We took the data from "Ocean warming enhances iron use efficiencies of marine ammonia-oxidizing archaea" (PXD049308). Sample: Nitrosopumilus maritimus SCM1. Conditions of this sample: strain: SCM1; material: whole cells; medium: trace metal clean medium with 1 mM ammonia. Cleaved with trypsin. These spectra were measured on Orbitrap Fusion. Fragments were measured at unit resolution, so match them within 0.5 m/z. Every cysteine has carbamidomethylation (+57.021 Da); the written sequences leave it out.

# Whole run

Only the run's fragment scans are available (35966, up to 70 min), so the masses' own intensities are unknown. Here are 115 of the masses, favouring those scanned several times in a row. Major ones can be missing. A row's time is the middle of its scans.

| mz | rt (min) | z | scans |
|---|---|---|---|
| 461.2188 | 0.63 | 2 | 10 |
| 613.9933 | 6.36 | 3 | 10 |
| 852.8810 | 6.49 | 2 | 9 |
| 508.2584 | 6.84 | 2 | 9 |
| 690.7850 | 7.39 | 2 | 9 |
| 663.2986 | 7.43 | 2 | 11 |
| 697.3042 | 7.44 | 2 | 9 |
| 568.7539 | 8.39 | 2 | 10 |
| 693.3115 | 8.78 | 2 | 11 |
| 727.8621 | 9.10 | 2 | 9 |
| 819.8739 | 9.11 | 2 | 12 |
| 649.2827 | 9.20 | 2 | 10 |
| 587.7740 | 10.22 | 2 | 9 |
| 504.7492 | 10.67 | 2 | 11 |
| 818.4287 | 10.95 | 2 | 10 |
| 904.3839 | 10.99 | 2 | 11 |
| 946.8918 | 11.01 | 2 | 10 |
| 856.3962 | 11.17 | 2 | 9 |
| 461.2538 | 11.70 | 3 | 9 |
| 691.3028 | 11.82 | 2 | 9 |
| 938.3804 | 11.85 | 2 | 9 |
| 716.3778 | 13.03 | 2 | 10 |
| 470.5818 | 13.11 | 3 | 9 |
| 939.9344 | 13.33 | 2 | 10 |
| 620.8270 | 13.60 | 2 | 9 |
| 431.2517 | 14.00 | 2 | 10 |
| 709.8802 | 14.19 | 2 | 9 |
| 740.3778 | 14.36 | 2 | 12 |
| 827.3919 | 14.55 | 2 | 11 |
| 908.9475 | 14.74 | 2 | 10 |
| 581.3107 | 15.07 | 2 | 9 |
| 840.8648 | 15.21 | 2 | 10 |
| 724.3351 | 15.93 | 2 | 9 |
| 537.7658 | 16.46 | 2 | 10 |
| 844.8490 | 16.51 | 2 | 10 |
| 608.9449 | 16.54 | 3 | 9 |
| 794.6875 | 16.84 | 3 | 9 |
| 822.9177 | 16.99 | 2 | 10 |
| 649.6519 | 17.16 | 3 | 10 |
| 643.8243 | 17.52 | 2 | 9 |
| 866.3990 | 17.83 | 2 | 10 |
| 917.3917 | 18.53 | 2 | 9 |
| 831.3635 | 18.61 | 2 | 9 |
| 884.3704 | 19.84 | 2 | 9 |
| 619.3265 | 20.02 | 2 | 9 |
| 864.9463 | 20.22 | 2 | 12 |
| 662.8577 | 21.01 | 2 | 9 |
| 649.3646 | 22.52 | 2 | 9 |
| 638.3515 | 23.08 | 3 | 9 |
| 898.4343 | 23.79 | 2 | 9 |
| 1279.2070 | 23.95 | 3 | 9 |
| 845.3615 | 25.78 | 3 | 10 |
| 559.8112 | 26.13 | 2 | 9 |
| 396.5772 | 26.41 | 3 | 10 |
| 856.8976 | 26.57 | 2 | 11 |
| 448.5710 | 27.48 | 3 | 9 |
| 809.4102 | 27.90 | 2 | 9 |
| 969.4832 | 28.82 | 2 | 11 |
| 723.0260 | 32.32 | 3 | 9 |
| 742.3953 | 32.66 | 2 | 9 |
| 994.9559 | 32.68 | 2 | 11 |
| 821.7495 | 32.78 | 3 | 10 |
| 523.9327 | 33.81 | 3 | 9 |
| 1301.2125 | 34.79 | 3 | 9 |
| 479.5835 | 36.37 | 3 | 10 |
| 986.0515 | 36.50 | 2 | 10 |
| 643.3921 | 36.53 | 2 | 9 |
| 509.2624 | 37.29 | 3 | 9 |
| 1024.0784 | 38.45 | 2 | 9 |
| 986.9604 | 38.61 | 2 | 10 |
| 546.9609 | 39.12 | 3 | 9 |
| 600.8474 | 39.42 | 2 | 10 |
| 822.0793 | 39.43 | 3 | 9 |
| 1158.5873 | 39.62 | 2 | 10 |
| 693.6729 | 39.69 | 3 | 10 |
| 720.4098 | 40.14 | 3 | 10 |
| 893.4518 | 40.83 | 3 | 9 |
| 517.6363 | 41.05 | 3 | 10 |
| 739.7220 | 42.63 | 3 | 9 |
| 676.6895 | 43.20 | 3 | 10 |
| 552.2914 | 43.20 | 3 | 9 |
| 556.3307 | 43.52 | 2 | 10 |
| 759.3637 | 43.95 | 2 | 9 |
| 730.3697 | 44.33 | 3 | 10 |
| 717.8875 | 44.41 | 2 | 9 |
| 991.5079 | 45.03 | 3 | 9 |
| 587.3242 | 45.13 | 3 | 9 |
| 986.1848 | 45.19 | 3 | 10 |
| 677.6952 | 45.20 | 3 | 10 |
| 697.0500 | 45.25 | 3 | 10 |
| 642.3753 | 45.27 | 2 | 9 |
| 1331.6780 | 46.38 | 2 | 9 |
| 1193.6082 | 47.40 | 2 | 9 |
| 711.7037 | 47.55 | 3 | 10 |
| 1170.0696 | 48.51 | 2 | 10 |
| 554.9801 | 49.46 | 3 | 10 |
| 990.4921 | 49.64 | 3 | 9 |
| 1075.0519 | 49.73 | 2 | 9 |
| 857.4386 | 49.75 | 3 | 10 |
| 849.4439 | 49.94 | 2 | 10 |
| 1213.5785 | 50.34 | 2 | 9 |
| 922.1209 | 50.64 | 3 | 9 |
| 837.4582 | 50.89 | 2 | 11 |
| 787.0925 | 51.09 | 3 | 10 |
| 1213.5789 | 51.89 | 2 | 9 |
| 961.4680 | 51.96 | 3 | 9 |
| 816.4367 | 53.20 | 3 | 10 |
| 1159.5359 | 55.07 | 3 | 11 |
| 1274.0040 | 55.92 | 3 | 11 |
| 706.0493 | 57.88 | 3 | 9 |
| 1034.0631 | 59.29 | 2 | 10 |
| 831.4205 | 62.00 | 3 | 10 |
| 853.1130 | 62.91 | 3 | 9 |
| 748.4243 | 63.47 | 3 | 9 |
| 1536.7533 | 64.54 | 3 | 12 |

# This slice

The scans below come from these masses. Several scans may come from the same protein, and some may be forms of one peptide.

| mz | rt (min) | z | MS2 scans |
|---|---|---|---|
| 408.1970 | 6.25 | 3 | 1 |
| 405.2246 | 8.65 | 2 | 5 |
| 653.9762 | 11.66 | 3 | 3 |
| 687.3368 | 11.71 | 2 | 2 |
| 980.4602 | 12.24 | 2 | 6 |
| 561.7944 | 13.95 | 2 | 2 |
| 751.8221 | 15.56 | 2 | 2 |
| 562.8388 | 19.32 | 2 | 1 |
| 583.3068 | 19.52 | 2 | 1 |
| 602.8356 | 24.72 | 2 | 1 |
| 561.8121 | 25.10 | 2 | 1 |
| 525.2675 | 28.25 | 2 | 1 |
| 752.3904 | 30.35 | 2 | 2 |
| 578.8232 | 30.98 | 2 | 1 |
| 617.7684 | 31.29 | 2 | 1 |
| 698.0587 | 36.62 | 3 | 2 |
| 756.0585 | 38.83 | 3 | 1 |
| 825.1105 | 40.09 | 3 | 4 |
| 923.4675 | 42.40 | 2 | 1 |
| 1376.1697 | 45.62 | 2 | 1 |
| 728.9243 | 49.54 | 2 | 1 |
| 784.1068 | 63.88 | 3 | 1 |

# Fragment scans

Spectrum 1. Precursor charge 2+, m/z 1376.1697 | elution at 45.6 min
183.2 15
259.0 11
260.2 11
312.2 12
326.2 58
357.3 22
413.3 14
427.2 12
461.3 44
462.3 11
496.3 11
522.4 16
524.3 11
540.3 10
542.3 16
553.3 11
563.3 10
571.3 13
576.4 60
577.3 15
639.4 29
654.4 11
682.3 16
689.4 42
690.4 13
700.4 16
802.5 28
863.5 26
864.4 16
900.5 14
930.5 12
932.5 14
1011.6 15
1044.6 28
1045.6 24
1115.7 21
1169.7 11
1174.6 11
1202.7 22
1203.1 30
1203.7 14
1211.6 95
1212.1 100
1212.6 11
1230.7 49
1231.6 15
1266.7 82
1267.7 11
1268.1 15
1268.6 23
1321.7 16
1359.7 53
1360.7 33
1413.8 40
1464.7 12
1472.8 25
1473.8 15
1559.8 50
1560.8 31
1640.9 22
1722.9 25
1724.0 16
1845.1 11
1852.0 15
Leading candidate: ESLPLDSGTEYSIEDANQLIDSNLK (high, 99%)
Protein: 7-carboxy-7-deazaguanine synthase (queE, A9A528)
What each peak is:
- y2, 260.2
- y4, 461.3
- y5, 576.4
- y6, 689.4
- y7, 802.5
- y8, 930.5
- y9, 1044.6
- y10, 1115.7
- y11, 1230.7
- y12, 1359.7
- y13, 1472.8
- y14, 1559.8
- y15, 1722.9
- y16, 1852.0
- y22(2+), 1211.6
- y23(2+), 1268.1
- b4, 427.2
- b5, 540.3
- b9, 900.5
- y3-NH3, 357.3
- y22-H2O(2+), 1202.7
- b3-H2O, 312.2
- b5-H2O, 522.4
- b10-H2O, 1011.6
- b11-H2O, 1174.6
- y4 13C, 462.3
- y5 13C, 577.3
- y6 13C, 690.4
- y9 13C, 1045.6
- y11 13C, 1231.6
- y12 13C, 1360.7
- y13 13C, 1473.8
- y14 13C, 1560.8
- y15 13C, 1724.0

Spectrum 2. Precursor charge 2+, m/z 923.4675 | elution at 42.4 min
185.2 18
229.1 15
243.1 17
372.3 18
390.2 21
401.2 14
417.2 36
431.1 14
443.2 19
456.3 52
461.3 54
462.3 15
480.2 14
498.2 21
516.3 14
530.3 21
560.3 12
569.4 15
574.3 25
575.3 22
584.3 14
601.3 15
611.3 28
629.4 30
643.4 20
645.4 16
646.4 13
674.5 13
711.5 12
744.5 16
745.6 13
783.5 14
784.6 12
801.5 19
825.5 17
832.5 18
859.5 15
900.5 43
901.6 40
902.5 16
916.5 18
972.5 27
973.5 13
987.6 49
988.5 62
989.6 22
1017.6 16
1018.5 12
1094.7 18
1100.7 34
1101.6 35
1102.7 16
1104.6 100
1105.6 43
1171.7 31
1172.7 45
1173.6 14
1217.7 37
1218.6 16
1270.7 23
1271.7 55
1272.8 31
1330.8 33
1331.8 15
Leading candidate: EVASELISTDGTLLHFN (high, 99%)
Protein: CCA-adding enzyme (cca, A9A3X8)
What each peak is:
- y3, 417.2
- y4, 530.3
- y5, 643.4
- y6, 744.5
- y7, 801.5
- y8, 916.5
- y9, 1017.6
- y10, 1104.6
- y11, 1217.7
- y12, 1330.8
- b2, 229.1
- b5, 516.3
- b6, 629.4
- y7-H2O, 783.5
- b5-H2O, 498.2
- b6-H2O, 611.3
- a6, 601.3
- y9 13C, 1018.5
- y10 13C, 1105.6
- y11 13C, 1218.6
- y12 13C, 1331.8

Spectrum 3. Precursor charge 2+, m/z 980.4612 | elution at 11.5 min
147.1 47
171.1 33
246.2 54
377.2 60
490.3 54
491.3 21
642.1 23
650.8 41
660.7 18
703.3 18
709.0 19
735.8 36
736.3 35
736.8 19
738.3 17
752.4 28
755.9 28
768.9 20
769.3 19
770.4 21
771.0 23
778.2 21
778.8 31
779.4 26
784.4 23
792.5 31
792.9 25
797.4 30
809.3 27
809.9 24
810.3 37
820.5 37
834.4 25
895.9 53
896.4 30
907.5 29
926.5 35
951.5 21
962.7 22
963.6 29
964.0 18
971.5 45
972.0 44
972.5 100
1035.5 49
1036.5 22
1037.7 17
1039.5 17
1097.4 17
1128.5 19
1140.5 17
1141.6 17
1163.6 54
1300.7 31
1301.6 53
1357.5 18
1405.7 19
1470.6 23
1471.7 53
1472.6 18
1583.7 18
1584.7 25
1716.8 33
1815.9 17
Leading candidate: AVGDDTTHQNTTNDLMVK (high, 99%)
Protein: uroporphyrinogen-III C-methyltransferase (Nmar_0492, A9A1A2)
What each peak is:
- y1, 147.1
- y2, 246.2
- y3, 377.2
- y4, 490.3
- y7, 820.5
- y9, 1035.5
- y10, 1163.6
- y11, 1300.7
- y11(2+), 650.8
- y14(2+), 809.3
- b2, 171.1
- b8, 797.4
- b10, 1039.5
- b11, 1140.5
- b14, 1470.6
- b14(2+), 735.8
- b15, 1583.7
- b15(2+), 792.5
- b8-H2O, 779.4
- a8, 769.3
- b7-H2O or y11-H2O(2+), 642.1
- b9-H2O or b17(2+), 907.5
- precursor-H2O(2+), 971.5
- y4 13C, 491.3
- y9 13C, 1036.5

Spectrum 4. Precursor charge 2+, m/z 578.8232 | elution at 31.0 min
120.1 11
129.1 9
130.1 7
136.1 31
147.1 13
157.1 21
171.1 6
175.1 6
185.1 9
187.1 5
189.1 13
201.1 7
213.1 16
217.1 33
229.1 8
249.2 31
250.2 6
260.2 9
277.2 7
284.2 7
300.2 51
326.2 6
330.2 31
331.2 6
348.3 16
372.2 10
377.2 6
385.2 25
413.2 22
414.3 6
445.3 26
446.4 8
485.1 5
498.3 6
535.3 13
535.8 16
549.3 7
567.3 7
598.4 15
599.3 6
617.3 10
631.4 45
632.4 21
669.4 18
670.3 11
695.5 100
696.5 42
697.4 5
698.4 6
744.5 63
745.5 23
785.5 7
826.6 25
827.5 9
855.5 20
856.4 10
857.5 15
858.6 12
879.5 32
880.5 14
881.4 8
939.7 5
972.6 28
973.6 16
Leading candidate: SPDIIWGQIK (high, 99%)
Protein: CCA-adding enzyme (cca, A9A3X8)
What each peak is:
- y1, 147.1
- y2, 260.2
- y4, 445.3
- y5, 631.4
- y6, 744.5
- y7, 857.5
- y8, 972.6
- y9(2+), 535.3
- b2, 185.1
- b3, 300.2
- b4, 413.2
- y1-H2O, 129.1
- b8-H2O, 879.5
- a2, 157.1
- a4, 385.2
- a5, 498.3
- b4 13C, 414.3
- y4 13C, 446.4
- y5 13C, 632.4
- y6 13C, 745.5
- b8-H2O 13C, 880.5
- y8 13C, 973.6

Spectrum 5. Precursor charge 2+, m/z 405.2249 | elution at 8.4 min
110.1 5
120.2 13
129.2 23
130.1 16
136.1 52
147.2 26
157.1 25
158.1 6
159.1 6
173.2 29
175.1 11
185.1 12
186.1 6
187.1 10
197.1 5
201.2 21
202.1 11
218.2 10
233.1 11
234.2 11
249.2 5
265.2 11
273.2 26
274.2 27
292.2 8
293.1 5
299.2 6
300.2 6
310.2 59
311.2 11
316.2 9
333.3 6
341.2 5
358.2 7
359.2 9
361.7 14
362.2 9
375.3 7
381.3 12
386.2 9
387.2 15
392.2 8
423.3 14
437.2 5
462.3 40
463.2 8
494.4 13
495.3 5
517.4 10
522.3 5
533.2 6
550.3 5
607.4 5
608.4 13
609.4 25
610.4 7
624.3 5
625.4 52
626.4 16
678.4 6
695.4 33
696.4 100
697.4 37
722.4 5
Leading candidate: ISDIYAK (low, 55%); ISGEIYK (low, 40%)
The evidence is split between these peptides.
Protein: CCA-adding enzyme (cca, A9A3X8), if the peptide is right
What each peak is, assuming the first:
- y1, 147.2
- y2, 218.2
- y3, 381.3
- y4, 494.4
- y5, 609.4
- y6, 696.4
- b2, 201.2
- b3, 316.2
- y1-H2O, 129.2
- y6-H2O, 678.4
- a2, 173.2
- imm Y, 136.1
- y4 13C, 495.3
- y5 13C, 610.4
- y6 13C, 697.4

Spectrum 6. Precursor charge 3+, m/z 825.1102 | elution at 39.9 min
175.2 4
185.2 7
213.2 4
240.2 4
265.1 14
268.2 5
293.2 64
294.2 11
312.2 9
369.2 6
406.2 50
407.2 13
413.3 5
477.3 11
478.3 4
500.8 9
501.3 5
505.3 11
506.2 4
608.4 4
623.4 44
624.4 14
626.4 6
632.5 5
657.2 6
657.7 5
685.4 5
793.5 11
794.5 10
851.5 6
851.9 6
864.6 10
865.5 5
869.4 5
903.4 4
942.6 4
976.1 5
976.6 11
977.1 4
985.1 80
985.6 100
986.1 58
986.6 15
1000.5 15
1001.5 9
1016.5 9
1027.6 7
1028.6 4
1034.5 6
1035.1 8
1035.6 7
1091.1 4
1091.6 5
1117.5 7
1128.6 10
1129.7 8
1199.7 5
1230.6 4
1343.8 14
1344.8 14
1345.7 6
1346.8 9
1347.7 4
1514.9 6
Leading candidate: YEIVPGITSGIGSATYAGIPLTHR (high, 99%)
Protein: uroporphyrinogen-III C-methyltransferase (Nmar_0492, A9A1A2)
What each peak is:
- y1, 175.2
- y2, 312.2
- y3, 413.3
- y5, 623.4
- y7, 793.5
- y8, 864.6
- y9, 1027.6
- y10, 1128.6
- y11, 1199.7
- y13, 1343.8
- y17(2+), 851.9
- y20(2+), 985.1
- y21(2+), 1034.5
- y22(2+), 1091.1
- b2, 293.2
- b3, 406.2
- b4, 505.3
- b18(2+), 869.4
- y20-H2O(2+), 976.1
- b9-H2O, 942.6
- b10-NH3, 1000.5
- a2, 265.1
- a4, 477.3
- b3 13C, 407.2
- b4 13C, 506.2
- y5 13C, 624.4
- y8 13C, 865.5
- b10-NH3 13C, 1001.5
- y9 13C, 1028.6
- y10 13C, 1129.7
- y13 13C, 1344.8

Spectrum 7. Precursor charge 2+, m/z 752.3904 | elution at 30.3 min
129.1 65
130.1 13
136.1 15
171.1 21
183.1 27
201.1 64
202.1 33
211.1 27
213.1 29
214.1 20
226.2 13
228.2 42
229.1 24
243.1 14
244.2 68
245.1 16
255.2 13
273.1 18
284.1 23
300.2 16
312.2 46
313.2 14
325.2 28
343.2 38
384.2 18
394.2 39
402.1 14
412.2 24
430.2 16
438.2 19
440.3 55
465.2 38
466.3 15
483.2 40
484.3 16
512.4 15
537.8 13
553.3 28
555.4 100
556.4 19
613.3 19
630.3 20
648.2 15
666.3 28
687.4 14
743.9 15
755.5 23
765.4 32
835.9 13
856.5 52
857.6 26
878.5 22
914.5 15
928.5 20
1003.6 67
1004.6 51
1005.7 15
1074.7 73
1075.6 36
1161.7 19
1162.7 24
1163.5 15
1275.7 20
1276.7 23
Leading candidate: EVNSAFTSLPDVKP (high, 99%)
Protein: Roadblock/LAMTOR2 domain-containing protein (Nmar_1282, A9A1J9)
What each peak is:
- y2, 244.2
- y5, 555.4
- y7, 755.5
- y8, 856.5
- y9, 1003.6
- y10, 1074.7
- y10(2+), 537.8
- y11, 1161.7
- y12, 1275.7
- b2, 229.1
- b4, 430.2
- b6, 648.2
- y2-H2O, 226.2
- y4-H2O, 440.3
- b2-H2O, 211.1
- b3-H2O, 325.2
- b4-H2O, 412.2
- b5-H2O, 483.2
- b6-H2O, 630.3
- a2, 201.1
- b3 or y3, 343.2
- y5 13C, 556.4
- y8 13C, 857.6
- y9 13C, 1004.6
- y10 13C, 1075.6

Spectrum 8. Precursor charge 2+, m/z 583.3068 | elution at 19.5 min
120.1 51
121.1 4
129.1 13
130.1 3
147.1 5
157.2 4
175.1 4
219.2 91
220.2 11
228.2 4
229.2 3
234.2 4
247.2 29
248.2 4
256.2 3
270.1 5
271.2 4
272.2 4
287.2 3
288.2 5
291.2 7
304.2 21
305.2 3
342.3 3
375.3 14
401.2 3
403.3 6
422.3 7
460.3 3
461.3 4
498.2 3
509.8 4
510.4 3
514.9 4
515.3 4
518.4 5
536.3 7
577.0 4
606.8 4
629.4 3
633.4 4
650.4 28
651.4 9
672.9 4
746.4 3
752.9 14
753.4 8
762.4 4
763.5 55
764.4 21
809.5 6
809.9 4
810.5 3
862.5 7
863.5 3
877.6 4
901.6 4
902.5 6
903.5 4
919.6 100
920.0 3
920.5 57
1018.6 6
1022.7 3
Leading candidate: FVGVINNMGSK (high, 99%)
Protein: Roadblock/LAMTOR2 domain-containing protein (Nmar_1282, A9A1J9)
What each peak is:
- y1, 147.1
- y2, 234.2
- y3, 291.2
- y4, 422.3
- y5, 536.3
- y6, 650.4
- y7, 763.5
- y8, 862.5
- y9, 919.6
- y9(2+), 460.3
- y10, 1018.6
- y10(2+), 509.8
- b2, 247.2
- b3, 304.2
- b4, 403.3
- y1-H2O, 129.1
- y6-NH3, 633.4
- y9-H2O, 901.6
- y9-NH3, 902.5
- a2, 219.2
- a4, 375.3
- y6 13C, 651.4
- y7 13C, 764.4
- y8 13C, 863.5
- y9-NH3 13C, 903.5

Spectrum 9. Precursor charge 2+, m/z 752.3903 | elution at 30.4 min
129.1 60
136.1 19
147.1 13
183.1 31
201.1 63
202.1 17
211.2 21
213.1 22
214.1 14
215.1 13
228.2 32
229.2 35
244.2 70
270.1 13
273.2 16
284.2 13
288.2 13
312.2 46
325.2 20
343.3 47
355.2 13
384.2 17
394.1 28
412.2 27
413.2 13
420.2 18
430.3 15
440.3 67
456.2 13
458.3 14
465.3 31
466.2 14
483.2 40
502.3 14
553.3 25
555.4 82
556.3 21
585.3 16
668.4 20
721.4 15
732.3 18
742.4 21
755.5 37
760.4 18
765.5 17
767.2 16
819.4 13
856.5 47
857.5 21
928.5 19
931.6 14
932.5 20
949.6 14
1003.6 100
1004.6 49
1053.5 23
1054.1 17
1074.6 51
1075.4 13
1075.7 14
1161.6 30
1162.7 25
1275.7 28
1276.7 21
The same precursor as scan 7 and at about the same time. Recurring here: scan 7's b4, y2, y5, y7, y8, y9, y10 and y12.
Leading candidate: EVNSAFTSLPDVKP (high, 99%)
Protein: Roadblock/LAMTOR2 domain-containing protein (Nmar_1282, A9A1J9)
What each peak is:
- y2, 244.2
- y3, 343.3
- y4, 458.3
- y5, 555.4
- y6, 668.4
- y7, 755.5
- y8, 856.5
- y9, 1003.6
- y9(2+), 502.3
- y10, 1074.6
- y12, 1275.7
- b2, 229.2
- b4, 430.3
- b9, 949.6
- y4-H2O, 440.3
- b2-H2O, 211.2
- b3-H2O, 325.2
- b4-H2O, 412.2
- b5-H2O, 483.2
- b7-NH3, 732.3
- b8-NH3, 819.4
- b9-H2O, 931.6
- b9-NH3, 932.5
- a2, 201.1
- a7, 721.4
- y11 or b11, 1161.6
- y5 13C, 556.3
- y8 13C, 857.5
- y9 13C, 1004.6
- y12 13C, 1276.7

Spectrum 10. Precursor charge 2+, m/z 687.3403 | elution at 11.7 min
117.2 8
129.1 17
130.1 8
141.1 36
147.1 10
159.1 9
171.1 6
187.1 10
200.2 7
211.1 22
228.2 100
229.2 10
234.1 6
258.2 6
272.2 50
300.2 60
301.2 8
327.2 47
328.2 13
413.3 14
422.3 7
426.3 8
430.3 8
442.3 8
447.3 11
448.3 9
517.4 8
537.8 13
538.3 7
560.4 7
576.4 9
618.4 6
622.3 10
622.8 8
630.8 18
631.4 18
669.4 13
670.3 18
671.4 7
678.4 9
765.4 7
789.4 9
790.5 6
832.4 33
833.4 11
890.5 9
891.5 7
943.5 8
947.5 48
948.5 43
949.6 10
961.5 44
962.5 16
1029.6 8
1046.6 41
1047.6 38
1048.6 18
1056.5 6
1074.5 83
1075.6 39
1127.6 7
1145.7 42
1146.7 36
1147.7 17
Leading candidate: IWLEGSHESSTK (high, 99%)
Protein: Cytidylate kinase (cmk, A9A5A2)
What each peak is:
- y1, 147.1
- y4, 422.3
- y8, 832.4
- y9, 961.5
- y10, 1074.5
- y10(2+), 537.8
- y11(2+), 630.8
- b2, 300.2
- b3, 413.3
- y1-H2O, 129.1
- y6-H2O, 670.3
- y9-H2O, 943.5
- y10-H2O, 1056.5
- a2, 272.2
- precursor-H2O(2+), 678.4
- imm W, 159.1
- y8 13C, 833.4
- y9 13C, 962.5
- y10 13C, 1075.6

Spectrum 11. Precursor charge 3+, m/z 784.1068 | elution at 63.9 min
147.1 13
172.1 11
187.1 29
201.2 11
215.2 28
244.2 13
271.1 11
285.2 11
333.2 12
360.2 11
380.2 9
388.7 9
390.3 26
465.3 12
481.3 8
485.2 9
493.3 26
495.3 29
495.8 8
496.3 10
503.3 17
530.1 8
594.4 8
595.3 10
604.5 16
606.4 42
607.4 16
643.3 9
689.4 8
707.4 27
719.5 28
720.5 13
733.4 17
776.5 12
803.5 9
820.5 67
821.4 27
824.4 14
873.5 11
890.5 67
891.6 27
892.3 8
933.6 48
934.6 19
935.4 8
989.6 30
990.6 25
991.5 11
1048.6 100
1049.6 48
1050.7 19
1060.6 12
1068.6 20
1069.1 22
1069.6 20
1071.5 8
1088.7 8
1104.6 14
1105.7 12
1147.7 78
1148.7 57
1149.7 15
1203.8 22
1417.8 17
Leading candidate: ITPPANIIIGNVVDLSETIGWK (high, 99%)
Protein: uroporphyrinogen-III C-methyltransferase (Nmar_0492, A9A1A2)
What each peak is:
- y1, 147.1
- y2, 333.2
- y3, 390.3
- y4, 503.3
- y5, 604.5
- y6, 733.4
- y7, 820.5
- y9, 1048.6
- y10, 1147.7
- y20(2+), 1068.6
- b2, 215.2
- b6, 594.4
- b7, 707.4
- b10(2+), 495.8
- b11, 1104.6
- b12, 1203.8
- y4-H2O, 485.2
- b7-H2O, 689.4
- a2, 187.1
- b8-NH3 or y7-NH3, 803.5
- y8 or b9, 933.6
- y13 or b14, 1417.8
- y7 13C, 821.4
- y9 13C, 1049.6
- b11 13C, 1105.7
- y10 13C, 1148.7

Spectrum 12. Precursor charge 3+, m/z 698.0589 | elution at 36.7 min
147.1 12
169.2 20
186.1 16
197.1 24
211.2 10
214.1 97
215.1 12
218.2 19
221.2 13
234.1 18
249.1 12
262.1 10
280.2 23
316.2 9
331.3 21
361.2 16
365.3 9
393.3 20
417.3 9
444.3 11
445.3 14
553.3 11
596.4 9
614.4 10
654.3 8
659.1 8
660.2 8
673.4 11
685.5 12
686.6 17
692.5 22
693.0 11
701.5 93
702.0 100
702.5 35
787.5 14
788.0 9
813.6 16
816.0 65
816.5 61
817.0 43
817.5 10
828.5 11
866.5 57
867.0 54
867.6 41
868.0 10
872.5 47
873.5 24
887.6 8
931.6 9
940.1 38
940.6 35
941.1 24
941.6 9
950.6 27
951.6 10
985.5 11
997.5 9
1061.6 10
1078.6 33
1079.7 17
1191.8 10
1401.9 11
Leading candidate: VNFTGGDPLIQHQAVALLAK (high, 99%)
Protein: 7-carboxy-7-deazaguanine synthase (queE, A9A528)
What each peak is:
- y1, 147.1
- y2, 218.2
- y3, 331.3
- y4, 444.3
- y6, 614.4
- y7, 685.5
- y8, 813.6
- y9, 950.6
- y10, 1078.6
- y11, 1191.8
- y13, 1401.9
- y13(2+), 701.5
- y15(2+), 787.5
- y16(2+), 816.0
- y17(2+), 866.5
- y18(2+), 940.1
- b2, 214.1
- b3, 361.2
- y10-NH3, 1061.6
- b2-NH3, 197.1
- b4-NH3, 445.3
- b17-H2O(2+), 872.5
- a2, 186.1
- y11(2+) or y6-H2O, 596.4
- y19(2+) or b10-NH3, 997.5
- y9 13C, 951.6
- y10 13C, 1079.7

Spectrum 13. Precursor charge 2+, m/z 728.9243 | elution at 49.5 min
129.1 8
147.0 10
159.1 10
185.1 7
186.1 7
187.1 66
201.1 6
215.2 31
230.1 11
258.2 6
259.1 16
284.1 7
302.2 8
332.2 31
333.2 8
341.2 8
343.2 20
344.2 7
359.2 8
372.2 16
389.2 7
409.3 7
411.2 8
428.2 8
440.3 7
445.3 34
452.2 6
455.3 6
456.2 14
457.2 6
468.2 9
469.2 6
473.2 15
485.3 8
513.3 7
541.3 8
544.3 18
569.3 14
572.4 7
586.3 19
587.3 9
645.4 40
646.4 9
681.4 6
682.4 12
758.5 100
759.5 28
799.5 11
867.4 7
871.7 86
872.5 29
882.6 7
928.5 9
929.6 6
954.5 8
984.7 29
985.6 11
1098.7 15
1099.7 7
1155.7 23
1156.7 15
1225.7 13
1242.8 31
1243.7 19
Leading candidate: DVSGNLILTVLGQK (high, 99%)
Protein: ABC-3 protein (Nmar_0331, A9A443)
What each peak is:
- y1, 147.0
- y3, 332.2
- y4, 445.3
- y5, 544.3
- y6, 645.4
- y7, 758.5
- y8, 871.7
- y9, 984.7
- y10, 1098.7
- y11, 1155.7
- y12, 1242.8
- b2, 215.2
- b3, 302.2
- b4, 359.2
- b5, 473.2
- b6, 586.3
- y1-H2O, 129.1
- y2-NH3, 258.2
- y4-NH3, 428.2
- y12-NH3, 1225.7
- b3-H2O, 284.1
- b4-H2O, 341.2
- b5-H2O, 455.3
- b5-NH3, 456.2
- b6-NH3, 569.3
- b7-H2O, 681.4
- b7-NH3, 682.4
- a2, 187.1
- b6 13C, 587.3
- y6 13C, 646.4
- y7 13C, 759.5
- y8 13C, 872.5
- y9 13C, 985.6
- y10 13C, 1099.7
- y11 13C, 1156.7
- y12 13C, 1243.7

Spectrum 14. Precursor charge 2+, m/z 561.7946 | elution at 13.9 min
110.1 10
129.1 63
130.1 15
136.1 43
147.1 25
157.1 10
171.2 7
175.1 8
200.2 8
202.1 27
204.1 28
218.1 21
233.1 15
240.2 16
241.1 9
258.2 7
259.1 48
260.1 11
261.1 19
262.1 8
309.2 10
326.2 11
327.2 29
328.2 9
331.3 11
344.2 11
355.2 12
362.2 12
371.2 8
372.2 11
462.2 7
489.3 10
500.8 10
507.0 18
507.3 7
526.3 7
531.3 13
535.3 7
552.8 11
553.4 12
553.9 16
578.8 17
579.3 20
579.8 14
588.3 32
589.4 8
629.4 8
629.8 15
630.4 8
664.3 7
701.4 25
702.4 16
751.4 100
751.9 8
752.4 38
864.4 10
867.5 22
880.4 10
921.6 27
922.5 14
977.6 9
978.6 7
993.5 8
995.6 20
Leading candidate: SNGIYGAEIAK (high, 99%)
Protein: CCA-adding enzyme (cca, A9A3X8)
What each peak is:
- y1, 147.1
- y2, 218.1
- y3, 331.3
- y5, 531.3
- y6, 588.3
- y7, 751.4
- y8, 864.4
- y9, 921.6
- b2, 202.1
- b3, 259.1
- b4, 372.2
- b5, 535.3
- y1-H2O, 129.1
- y2-H2O, 200.2
- b4-NH3, 355.2
- a4, 344.2
- a5, 507.3
- precursor-H2O(2+), 552.8
- imm Y, 136.1
- y6 13C, 589.4
- y9 13C, 922.5

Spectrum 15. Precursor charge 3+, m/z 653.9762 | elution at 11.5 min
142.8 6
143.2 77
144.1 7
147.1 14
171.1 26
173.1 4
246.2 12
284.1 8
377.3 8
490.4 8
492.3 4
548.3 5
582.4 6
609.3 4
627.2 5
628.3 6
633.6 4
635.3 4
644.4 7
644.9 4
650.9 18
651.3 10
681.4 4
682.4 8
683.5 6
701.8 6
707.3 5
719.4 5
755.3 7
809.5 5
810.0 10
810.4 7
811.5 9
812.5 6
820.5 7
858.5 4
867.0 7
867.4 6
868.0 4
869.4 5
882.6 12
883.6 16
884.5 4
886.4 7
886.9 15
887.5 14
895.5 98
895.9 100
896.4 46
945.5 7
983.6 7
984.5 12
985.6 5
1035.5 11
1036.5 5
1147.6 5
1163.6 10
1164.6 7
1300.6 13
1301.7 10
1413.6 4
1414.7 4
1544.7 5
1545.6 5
The same neutral mass as scan 3, at another charge and at about the same time. Shared peaks include scan 3's y3, y4, y7, y9, y10, y11, y11(2+) and y14(2+).
Leading candidate: AVGDDTTHQNTTNDLMVK (high, 99%)
Protein: uroporphyrinogen-III C-methyltransferase (Nmar_0492, A9A1A2)
What each peak is:
- y1, 147.1
- y2, 246.2
- y3, 377.3
- y4, 490.4
- y6, 719.4
- y7, 820.5
- y9, 1035.5
- y10, 1163.6
- y10(2+), 582.4
- y11, 1300.6
- y11(2+), 650.9
- y14(2+), 809.5
- y15(2+), 867.0
- y16(2+), 895.5
- b2, 171.1
- y16-H2O(2+), 886.4
- a2, 143.2
- y9 13C, 1036.5
- y10 13C, 1164.6
- y11 13C, 1301.7

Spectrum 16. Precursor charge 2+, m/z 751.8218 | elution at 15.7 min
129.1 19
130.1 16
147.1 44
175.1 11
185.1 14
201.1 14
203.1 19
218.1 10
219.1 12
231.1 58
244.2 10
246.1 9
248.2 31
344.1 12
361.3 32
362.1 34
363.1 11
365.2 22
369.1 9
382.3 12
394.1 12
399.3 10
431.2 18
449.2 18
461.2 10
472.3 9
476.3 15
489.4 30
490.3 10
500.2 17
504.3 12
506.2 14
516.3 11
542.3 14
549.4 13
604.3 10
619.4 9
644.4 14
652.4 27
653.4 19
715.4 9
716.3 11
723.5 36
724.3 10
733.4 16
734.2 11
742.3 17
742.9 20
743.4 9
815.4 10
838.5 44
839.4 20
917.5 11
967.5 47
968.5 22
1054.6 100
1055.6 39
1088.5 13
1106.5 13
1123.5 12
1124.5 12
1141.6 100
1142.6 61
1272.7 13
Leading candidate: DDMSSEDAYQITK (high, 99%)
Protein: Cytidylate kinase (cmk, A9A5A2)
What each peak is:
- y1, 147.1
- y2, 248.2
- y3, 361.3
- y4, 489.4
- y5, 652.4
- y6, 723.5
- y7, 838.5
- y8, 967.5
- y9, 1054.6
- y10, 1141.6
- y11, 1272.7
- b2, 231.1
- b3, 362.1
- b4, 449.2
- y1-H2O, 129.1
- y10-H2O, 1123.5
- b3-H2O, 344.1
- b4-H2O, 431.2
- a2, 203.1
- b10-H2O or y10-NH3, 1124.5
- precursor-H2O(2+), 742.9
- b3 13C, 363.1
- y4 13C, 490.3
- y6 13C, 724.3
- y7 13C, 839.4
- y8 13C, 968.5
- y9 13C, 1055.6
- y10 13C, 1142.6

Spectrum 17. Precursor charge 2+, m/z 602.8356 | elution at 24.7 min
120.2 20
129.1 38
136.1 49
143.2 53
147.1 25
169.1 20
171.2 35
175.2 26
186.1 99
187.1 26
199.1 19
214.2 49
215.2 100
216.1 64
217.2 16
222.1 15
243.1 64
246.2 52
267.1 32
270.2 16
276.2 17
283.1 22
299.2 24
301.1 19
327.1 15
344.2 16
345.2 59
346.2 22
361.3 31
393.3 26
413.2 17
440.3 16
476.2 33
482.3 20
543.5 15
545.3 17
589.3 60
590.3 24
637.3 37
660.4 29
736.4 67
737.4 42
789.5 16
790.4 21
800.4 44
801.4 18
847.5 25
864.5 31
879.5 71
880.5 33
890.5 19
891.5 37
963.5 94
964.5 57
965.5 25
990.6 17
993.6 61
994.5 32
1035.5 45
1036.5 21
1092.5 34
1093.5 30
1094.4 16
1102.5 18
Leading candidate: TNVTMISIPTK (fairly high, 90%)
Protein: Roadblock/LAMTOR2 domain-containing protein (Nmar_1282, A9A1J9)
What each peak is:
- y1, 147.1
- y3, 345.2
- y5, 545.3
- y7, 789.5
- y8, 890.5
- b6, 660.4
- y1-H2O, 129.1
- y3-H2O, 327.1
- y4-H2O, 440.3
- b2-NH3, 199.1

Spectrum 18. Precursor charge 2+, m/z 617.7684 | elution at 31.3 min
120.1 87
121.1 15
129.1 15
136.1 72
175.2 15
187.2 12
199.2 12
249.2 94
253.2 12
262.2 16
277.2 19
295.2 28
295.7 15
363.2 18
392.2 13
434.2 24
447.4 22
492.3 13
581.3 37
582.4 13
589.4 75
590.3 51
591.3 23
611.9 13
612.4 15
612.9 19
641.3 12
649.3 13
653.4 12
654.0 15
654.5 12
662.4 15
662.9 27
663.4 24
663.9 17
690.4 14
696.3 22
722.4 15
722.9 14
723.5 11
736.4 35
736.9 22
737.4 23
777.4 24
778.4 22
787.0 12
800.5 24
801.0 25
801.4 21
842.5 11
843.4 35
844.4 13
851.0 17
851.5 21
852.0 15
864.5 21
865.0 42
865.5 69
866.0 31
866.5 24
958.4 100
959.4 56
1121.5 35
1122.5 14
Leading candidate: LYDFDFGDDK (high, 99%)
Protein: Cytidylate kinase (cmk, A9A5A2)
What each peak is:
- y2, 262.2
- y4, 434.2
- y5, 581.3
- y6, 696.3
- y7, 843.4
- y8, 958.4
- y9, 1121.5
- b2, 277.2
- b3, 392.2
- b5, 654.5
- y1-H2O, 129.1
- a2, 249.2
- imm F, 120.1
- imm Y, 136.1
- y5 13C, 582.4
- y7 13C, 844.4
- y8 13C, 959.4
- y9 13C, 1122.5

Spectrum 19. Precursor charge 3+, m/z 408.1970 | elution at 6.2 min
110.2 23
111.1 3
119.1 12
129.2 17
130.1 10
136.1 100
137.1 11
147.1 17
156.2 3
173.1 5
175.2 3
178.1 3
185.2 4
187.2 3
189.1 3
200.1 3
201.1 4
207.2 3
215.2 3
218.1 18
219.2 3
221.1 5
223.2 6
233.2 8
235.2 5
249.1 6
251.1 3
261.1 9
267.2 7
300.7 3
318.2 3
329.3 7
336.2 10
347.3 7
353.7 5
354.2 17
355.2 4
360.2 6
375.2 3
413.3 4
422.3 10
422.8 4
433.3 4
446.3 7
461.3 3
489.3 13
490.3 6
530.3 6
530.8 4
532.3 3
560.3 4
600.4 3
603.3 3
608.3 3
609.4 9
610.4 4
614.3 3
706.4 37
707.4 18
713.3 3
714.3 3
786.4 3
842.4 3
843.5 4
Leading candidate: YSEHPYVEAK (high, 99%)
Protein: CCA-adding enzyme (cca, A9A3X8)
What each peak is:
- y1, 147.1
- y2, 218.1
- y3, 347.3
- y4, 446.3
- y5, 609.4
- y6, 706.4
- y6(2+), 353.7
- y7, 843.5
- y7(2+), 422.3
- b2, 251.1
- b5, 614.3
- y1-H2O, 129.2
- y2-H2O, 200.1
- y3-H2O, 329.3
- b2-H2O, 233.2
- a2, 223.2
- a4, 489.3
- imm H, 110.2
- imm Y, 136.1
- y5 13C, 610.4
- y6 13C, 707.4

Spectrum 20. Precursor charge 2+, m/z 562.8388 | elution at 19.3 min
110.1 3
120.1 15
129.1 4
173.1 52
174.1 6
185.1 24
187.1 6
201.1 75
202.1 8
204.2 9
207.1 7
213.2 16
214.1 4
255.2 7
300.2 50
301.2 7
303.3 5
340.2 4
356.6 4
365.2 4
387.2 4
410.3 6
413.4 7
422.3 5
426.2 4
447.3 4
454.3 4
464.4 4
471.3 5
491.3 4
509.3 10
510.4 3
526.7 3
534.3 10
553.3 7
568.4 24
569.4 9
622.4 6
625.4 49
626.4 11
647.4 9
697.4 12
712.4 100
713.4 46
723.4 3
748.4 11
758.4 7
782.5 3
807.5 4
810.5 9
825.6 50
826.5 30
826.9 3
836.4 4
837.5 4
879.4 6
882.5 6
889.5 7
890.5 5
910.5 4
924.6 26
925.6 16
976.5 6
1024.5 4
Leading candidate: SIVISGPPAVGK (high, 99%)
Protein: Cytidylate kinase (cmk, A9A5A2)
What each peak is:
- y2, 204.2
- y3, 303.3
- y5, 471.3
- y6, 568.4
- y7, 625.4
- y8, 712.4
- y9, 825.6
- y10, 924.6
- b2, 201.1
- b3, 300.2
- y1-H2O, 129.1
- y2-NH3, 187.1
- y9-H2O, 807.5
- a2, 173.1
- y6 13C, 569.4
- y7 13C, 626.4
- y8 13C, 713.4
- y9 13C, 826.5
- y10 13C, 925.6

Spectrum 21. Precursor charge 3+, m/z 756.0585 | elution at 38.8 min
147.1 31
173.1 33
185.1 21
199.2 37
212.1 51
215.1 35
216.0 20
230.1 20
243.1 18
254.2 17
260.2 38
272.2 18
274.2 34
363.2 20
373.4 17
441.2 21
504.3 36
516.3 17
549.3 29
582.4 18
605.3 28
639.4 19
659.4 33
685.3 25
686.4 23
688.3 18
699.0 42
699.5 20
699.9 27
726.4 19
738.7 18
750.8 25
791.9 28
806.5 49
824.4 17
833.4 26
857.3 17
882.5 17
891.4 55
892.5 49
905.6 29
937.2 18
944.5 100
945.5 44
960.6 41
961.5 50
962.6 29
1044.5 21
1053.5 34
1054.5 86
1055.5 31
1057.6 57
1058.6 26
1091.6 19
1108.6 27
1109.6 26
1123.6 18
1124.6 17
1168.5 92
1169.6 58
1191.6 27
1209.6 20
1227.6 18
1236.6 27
Leading candidate: no peptide assigned

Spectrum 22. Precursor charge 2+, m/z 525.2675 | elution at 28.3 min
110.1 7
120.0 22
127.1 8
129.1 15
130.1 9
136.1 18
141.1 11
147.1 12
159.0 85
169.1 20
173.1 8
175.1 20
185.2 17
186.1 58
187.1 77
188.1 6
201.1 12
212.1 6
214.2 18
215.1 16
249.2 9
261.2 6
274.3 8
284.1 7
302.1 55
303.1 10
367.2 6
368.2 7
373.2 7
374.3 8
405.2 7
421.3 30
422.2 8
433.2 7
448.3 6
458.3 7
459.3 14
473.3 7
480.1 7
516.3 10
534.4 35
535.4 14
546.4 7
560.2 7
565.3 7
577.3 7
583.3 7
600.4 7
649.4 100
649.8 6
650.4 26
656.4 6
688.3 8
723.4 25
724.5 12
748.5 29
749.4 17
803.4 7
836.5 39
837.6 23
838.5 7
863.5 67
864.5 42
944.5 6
Leading candidate: DADVDIFVR (high, 99%)
Protein: CCA-adding enzyme (cca, A9A3X8)
What each peak is:
- y1, 175.1
- y2, 274.3
- y3, 421.3
- y4, 534.4
- y5, 649.4
- y6, 748.5
- y7, 863.5
- b2, 187.1
- b3, 302.1
- b2-H2O, 169.1
- b3-H2O, 284.1
- a2, 159.0
- a4, 373.2
- imm F, 120.0
- y3 13C, 422.2
- y4 13C, 535.4
- y6 13C, 749.4
- y7 13C, 864.5

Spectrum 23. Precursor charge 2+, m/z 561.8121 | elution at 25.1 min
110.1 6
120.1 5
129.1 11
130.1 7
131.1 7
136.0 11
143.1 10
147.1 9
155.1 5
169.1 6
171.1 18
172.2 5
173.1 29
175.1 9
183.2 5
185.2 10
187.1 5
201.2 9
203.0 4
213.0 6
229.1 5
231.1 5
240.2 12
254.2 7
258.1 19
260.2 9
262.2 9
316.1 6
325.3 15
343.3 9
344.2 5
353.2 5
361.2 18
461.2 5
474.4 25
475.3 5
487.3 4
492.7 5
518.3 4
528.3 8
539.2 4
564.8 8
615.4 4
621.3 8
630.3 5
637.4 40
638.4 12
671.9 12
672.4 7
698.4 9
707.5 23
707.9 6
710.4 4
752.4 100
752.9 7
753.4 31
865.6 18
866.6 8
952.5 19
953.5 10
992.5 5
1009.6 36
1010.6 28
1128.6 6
Leading candidate: LGSIDYIVSR (high, 99%)
Protein: Roadblock/LAMTOR2 domain-containing protein (Nmar_1282, A9A1J9)
What each peak is:
- y1, 175.1
- y2, 262.2
- y3, 361.2
- y4, 474.4
- y5, 637.4
- y6, 752.4
- y7, 865.6
- y8, 952.5
- y9, 1009.6
- b2, 171.1
- b3, 258.1
- y9-NH3, 992.5
- b3-H2O, 240.2
- b4-H2O, 353.2
- a2, 143.1
- a6, 621.3
- a4 or y3-H2O, 343.3
- imm Y, 136.0
- y4 13C, 475.3
- y5 13C, 638.4
- y7 13C, 866.6
- y8 13C, 953.5
- y9 13C, 1010.6

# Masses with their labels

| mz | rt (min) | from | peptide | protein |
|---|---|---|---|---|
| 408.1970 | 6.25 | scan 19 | YSEHPYVEAK | cca |
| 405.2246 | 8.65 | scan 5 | ISDIYAK (uncertain) | cca, if the peptide is right |
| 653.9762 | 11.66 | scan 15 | AVGDDTTHQNTTNDLMVK | uroporphyrinogen-III C-methyltransferase (A9A1A2) |
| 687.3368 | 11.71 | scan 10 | IWLEGSHESSTK | cmk |
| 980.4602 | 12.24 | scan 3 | AVGDDTTHQNTTNDLMVK | uroporphyrinogen-III C-methyltransferase (A9A1A2) |
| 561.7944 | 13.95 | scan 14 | SNGIYGAEIAK | cca |
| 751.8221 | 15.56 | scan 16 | DDMSSEDAYQITK | cmk |
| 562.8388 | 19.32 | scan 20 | SIVISGPPAVGK | cmk |
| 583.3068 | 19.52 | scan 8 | FVGVINNMGSK | Roadblock/LAMTOR2 domain-containing protein (A9A1J9) |
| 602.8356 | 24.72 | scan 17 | TNVTMISIPTK | Roadblock/LAMTOR2 domain-containing protein (A9A1J9) |
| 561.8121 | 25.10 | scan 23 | LGSIDYIVSR | Roadblock/LAMTOR2 domain-containing protein (A9A1J9) |
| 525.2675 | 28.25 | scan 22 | DADVDIFVR | cca |
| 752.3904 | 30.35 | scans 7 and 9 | EVNSAFTSLPDVKP | Roadblock/LAMTOR2 domain-containing protein (A9A1J9) |
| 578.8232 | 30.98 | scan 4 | SPDIIWGQIK | cca |
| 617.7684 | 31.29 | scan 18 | LYDFDFGDDK | cmk |
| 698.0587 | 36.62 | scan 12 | VNFTGGDPLIQHQAVALLAK | queE |
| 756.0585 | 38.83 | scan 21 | unknown | - |
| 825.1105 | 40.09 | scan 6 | YEIVPGITSGIGSATYAGIPLTHR | uroporphyrinogen-III C-methyltransferase (A9A1A2) |
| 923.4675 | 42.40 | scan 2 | EVASELISTDGTLLHFN | cca |
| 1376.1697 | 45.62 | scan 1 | ESLPLDSGTEYSIEDANQLIDSNLK | queE |
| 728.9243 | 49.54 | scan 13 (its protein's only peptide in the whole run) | DVSGNLILTVLGQK | ABC-3 protein (A9A443) (rests on one peptide) |
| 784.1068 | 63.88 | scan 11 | ITPPANIIIGNVVDLSETIGWK | uroporphyrinogen-III C-methyltransferase (A9A1A2) |

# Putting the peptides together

- Scans 1 and 12: 2 peptides of 7-carboxy-7-deazaguanine synthase (queE, A9A528). These scans cover residues 42-66 and 72-91 of its 237 residues.
- Scans 2, 4, 14, 19 and 22: 5 peptides of CCA-adding enzyme (cca, A9A3X8). These scans cover residues 61-69, 100-109, 163-173, 284-293 and 427-443 of its 443 residues. Scan 5 may belong here too.
- Scans 3, 6, 11 and 15: 3 peptides of uroporphyrinogen-III C-methyltransferase (Nmar_0492, A9A1A2). These scans cover residues 58-75, 111-134 and 225-246 of its 246 residues.
- Scans 7, 8, 9, 17 and 23: 4 peptides of Roadblock/LAMTOR2 domain-containing protein (Nmar_1282, A9A1J9). These scans cover residues 24-34, 73-82, 84-94 and 114-127 of its 127 residues.
- Scans 10, 16, 18 and 20: 4 peptides of Cytidylate kinase (cmk, A9A5A2). These scans cover residues 4-15, 106-117, 123-135 and 148-157 of its 186 residues.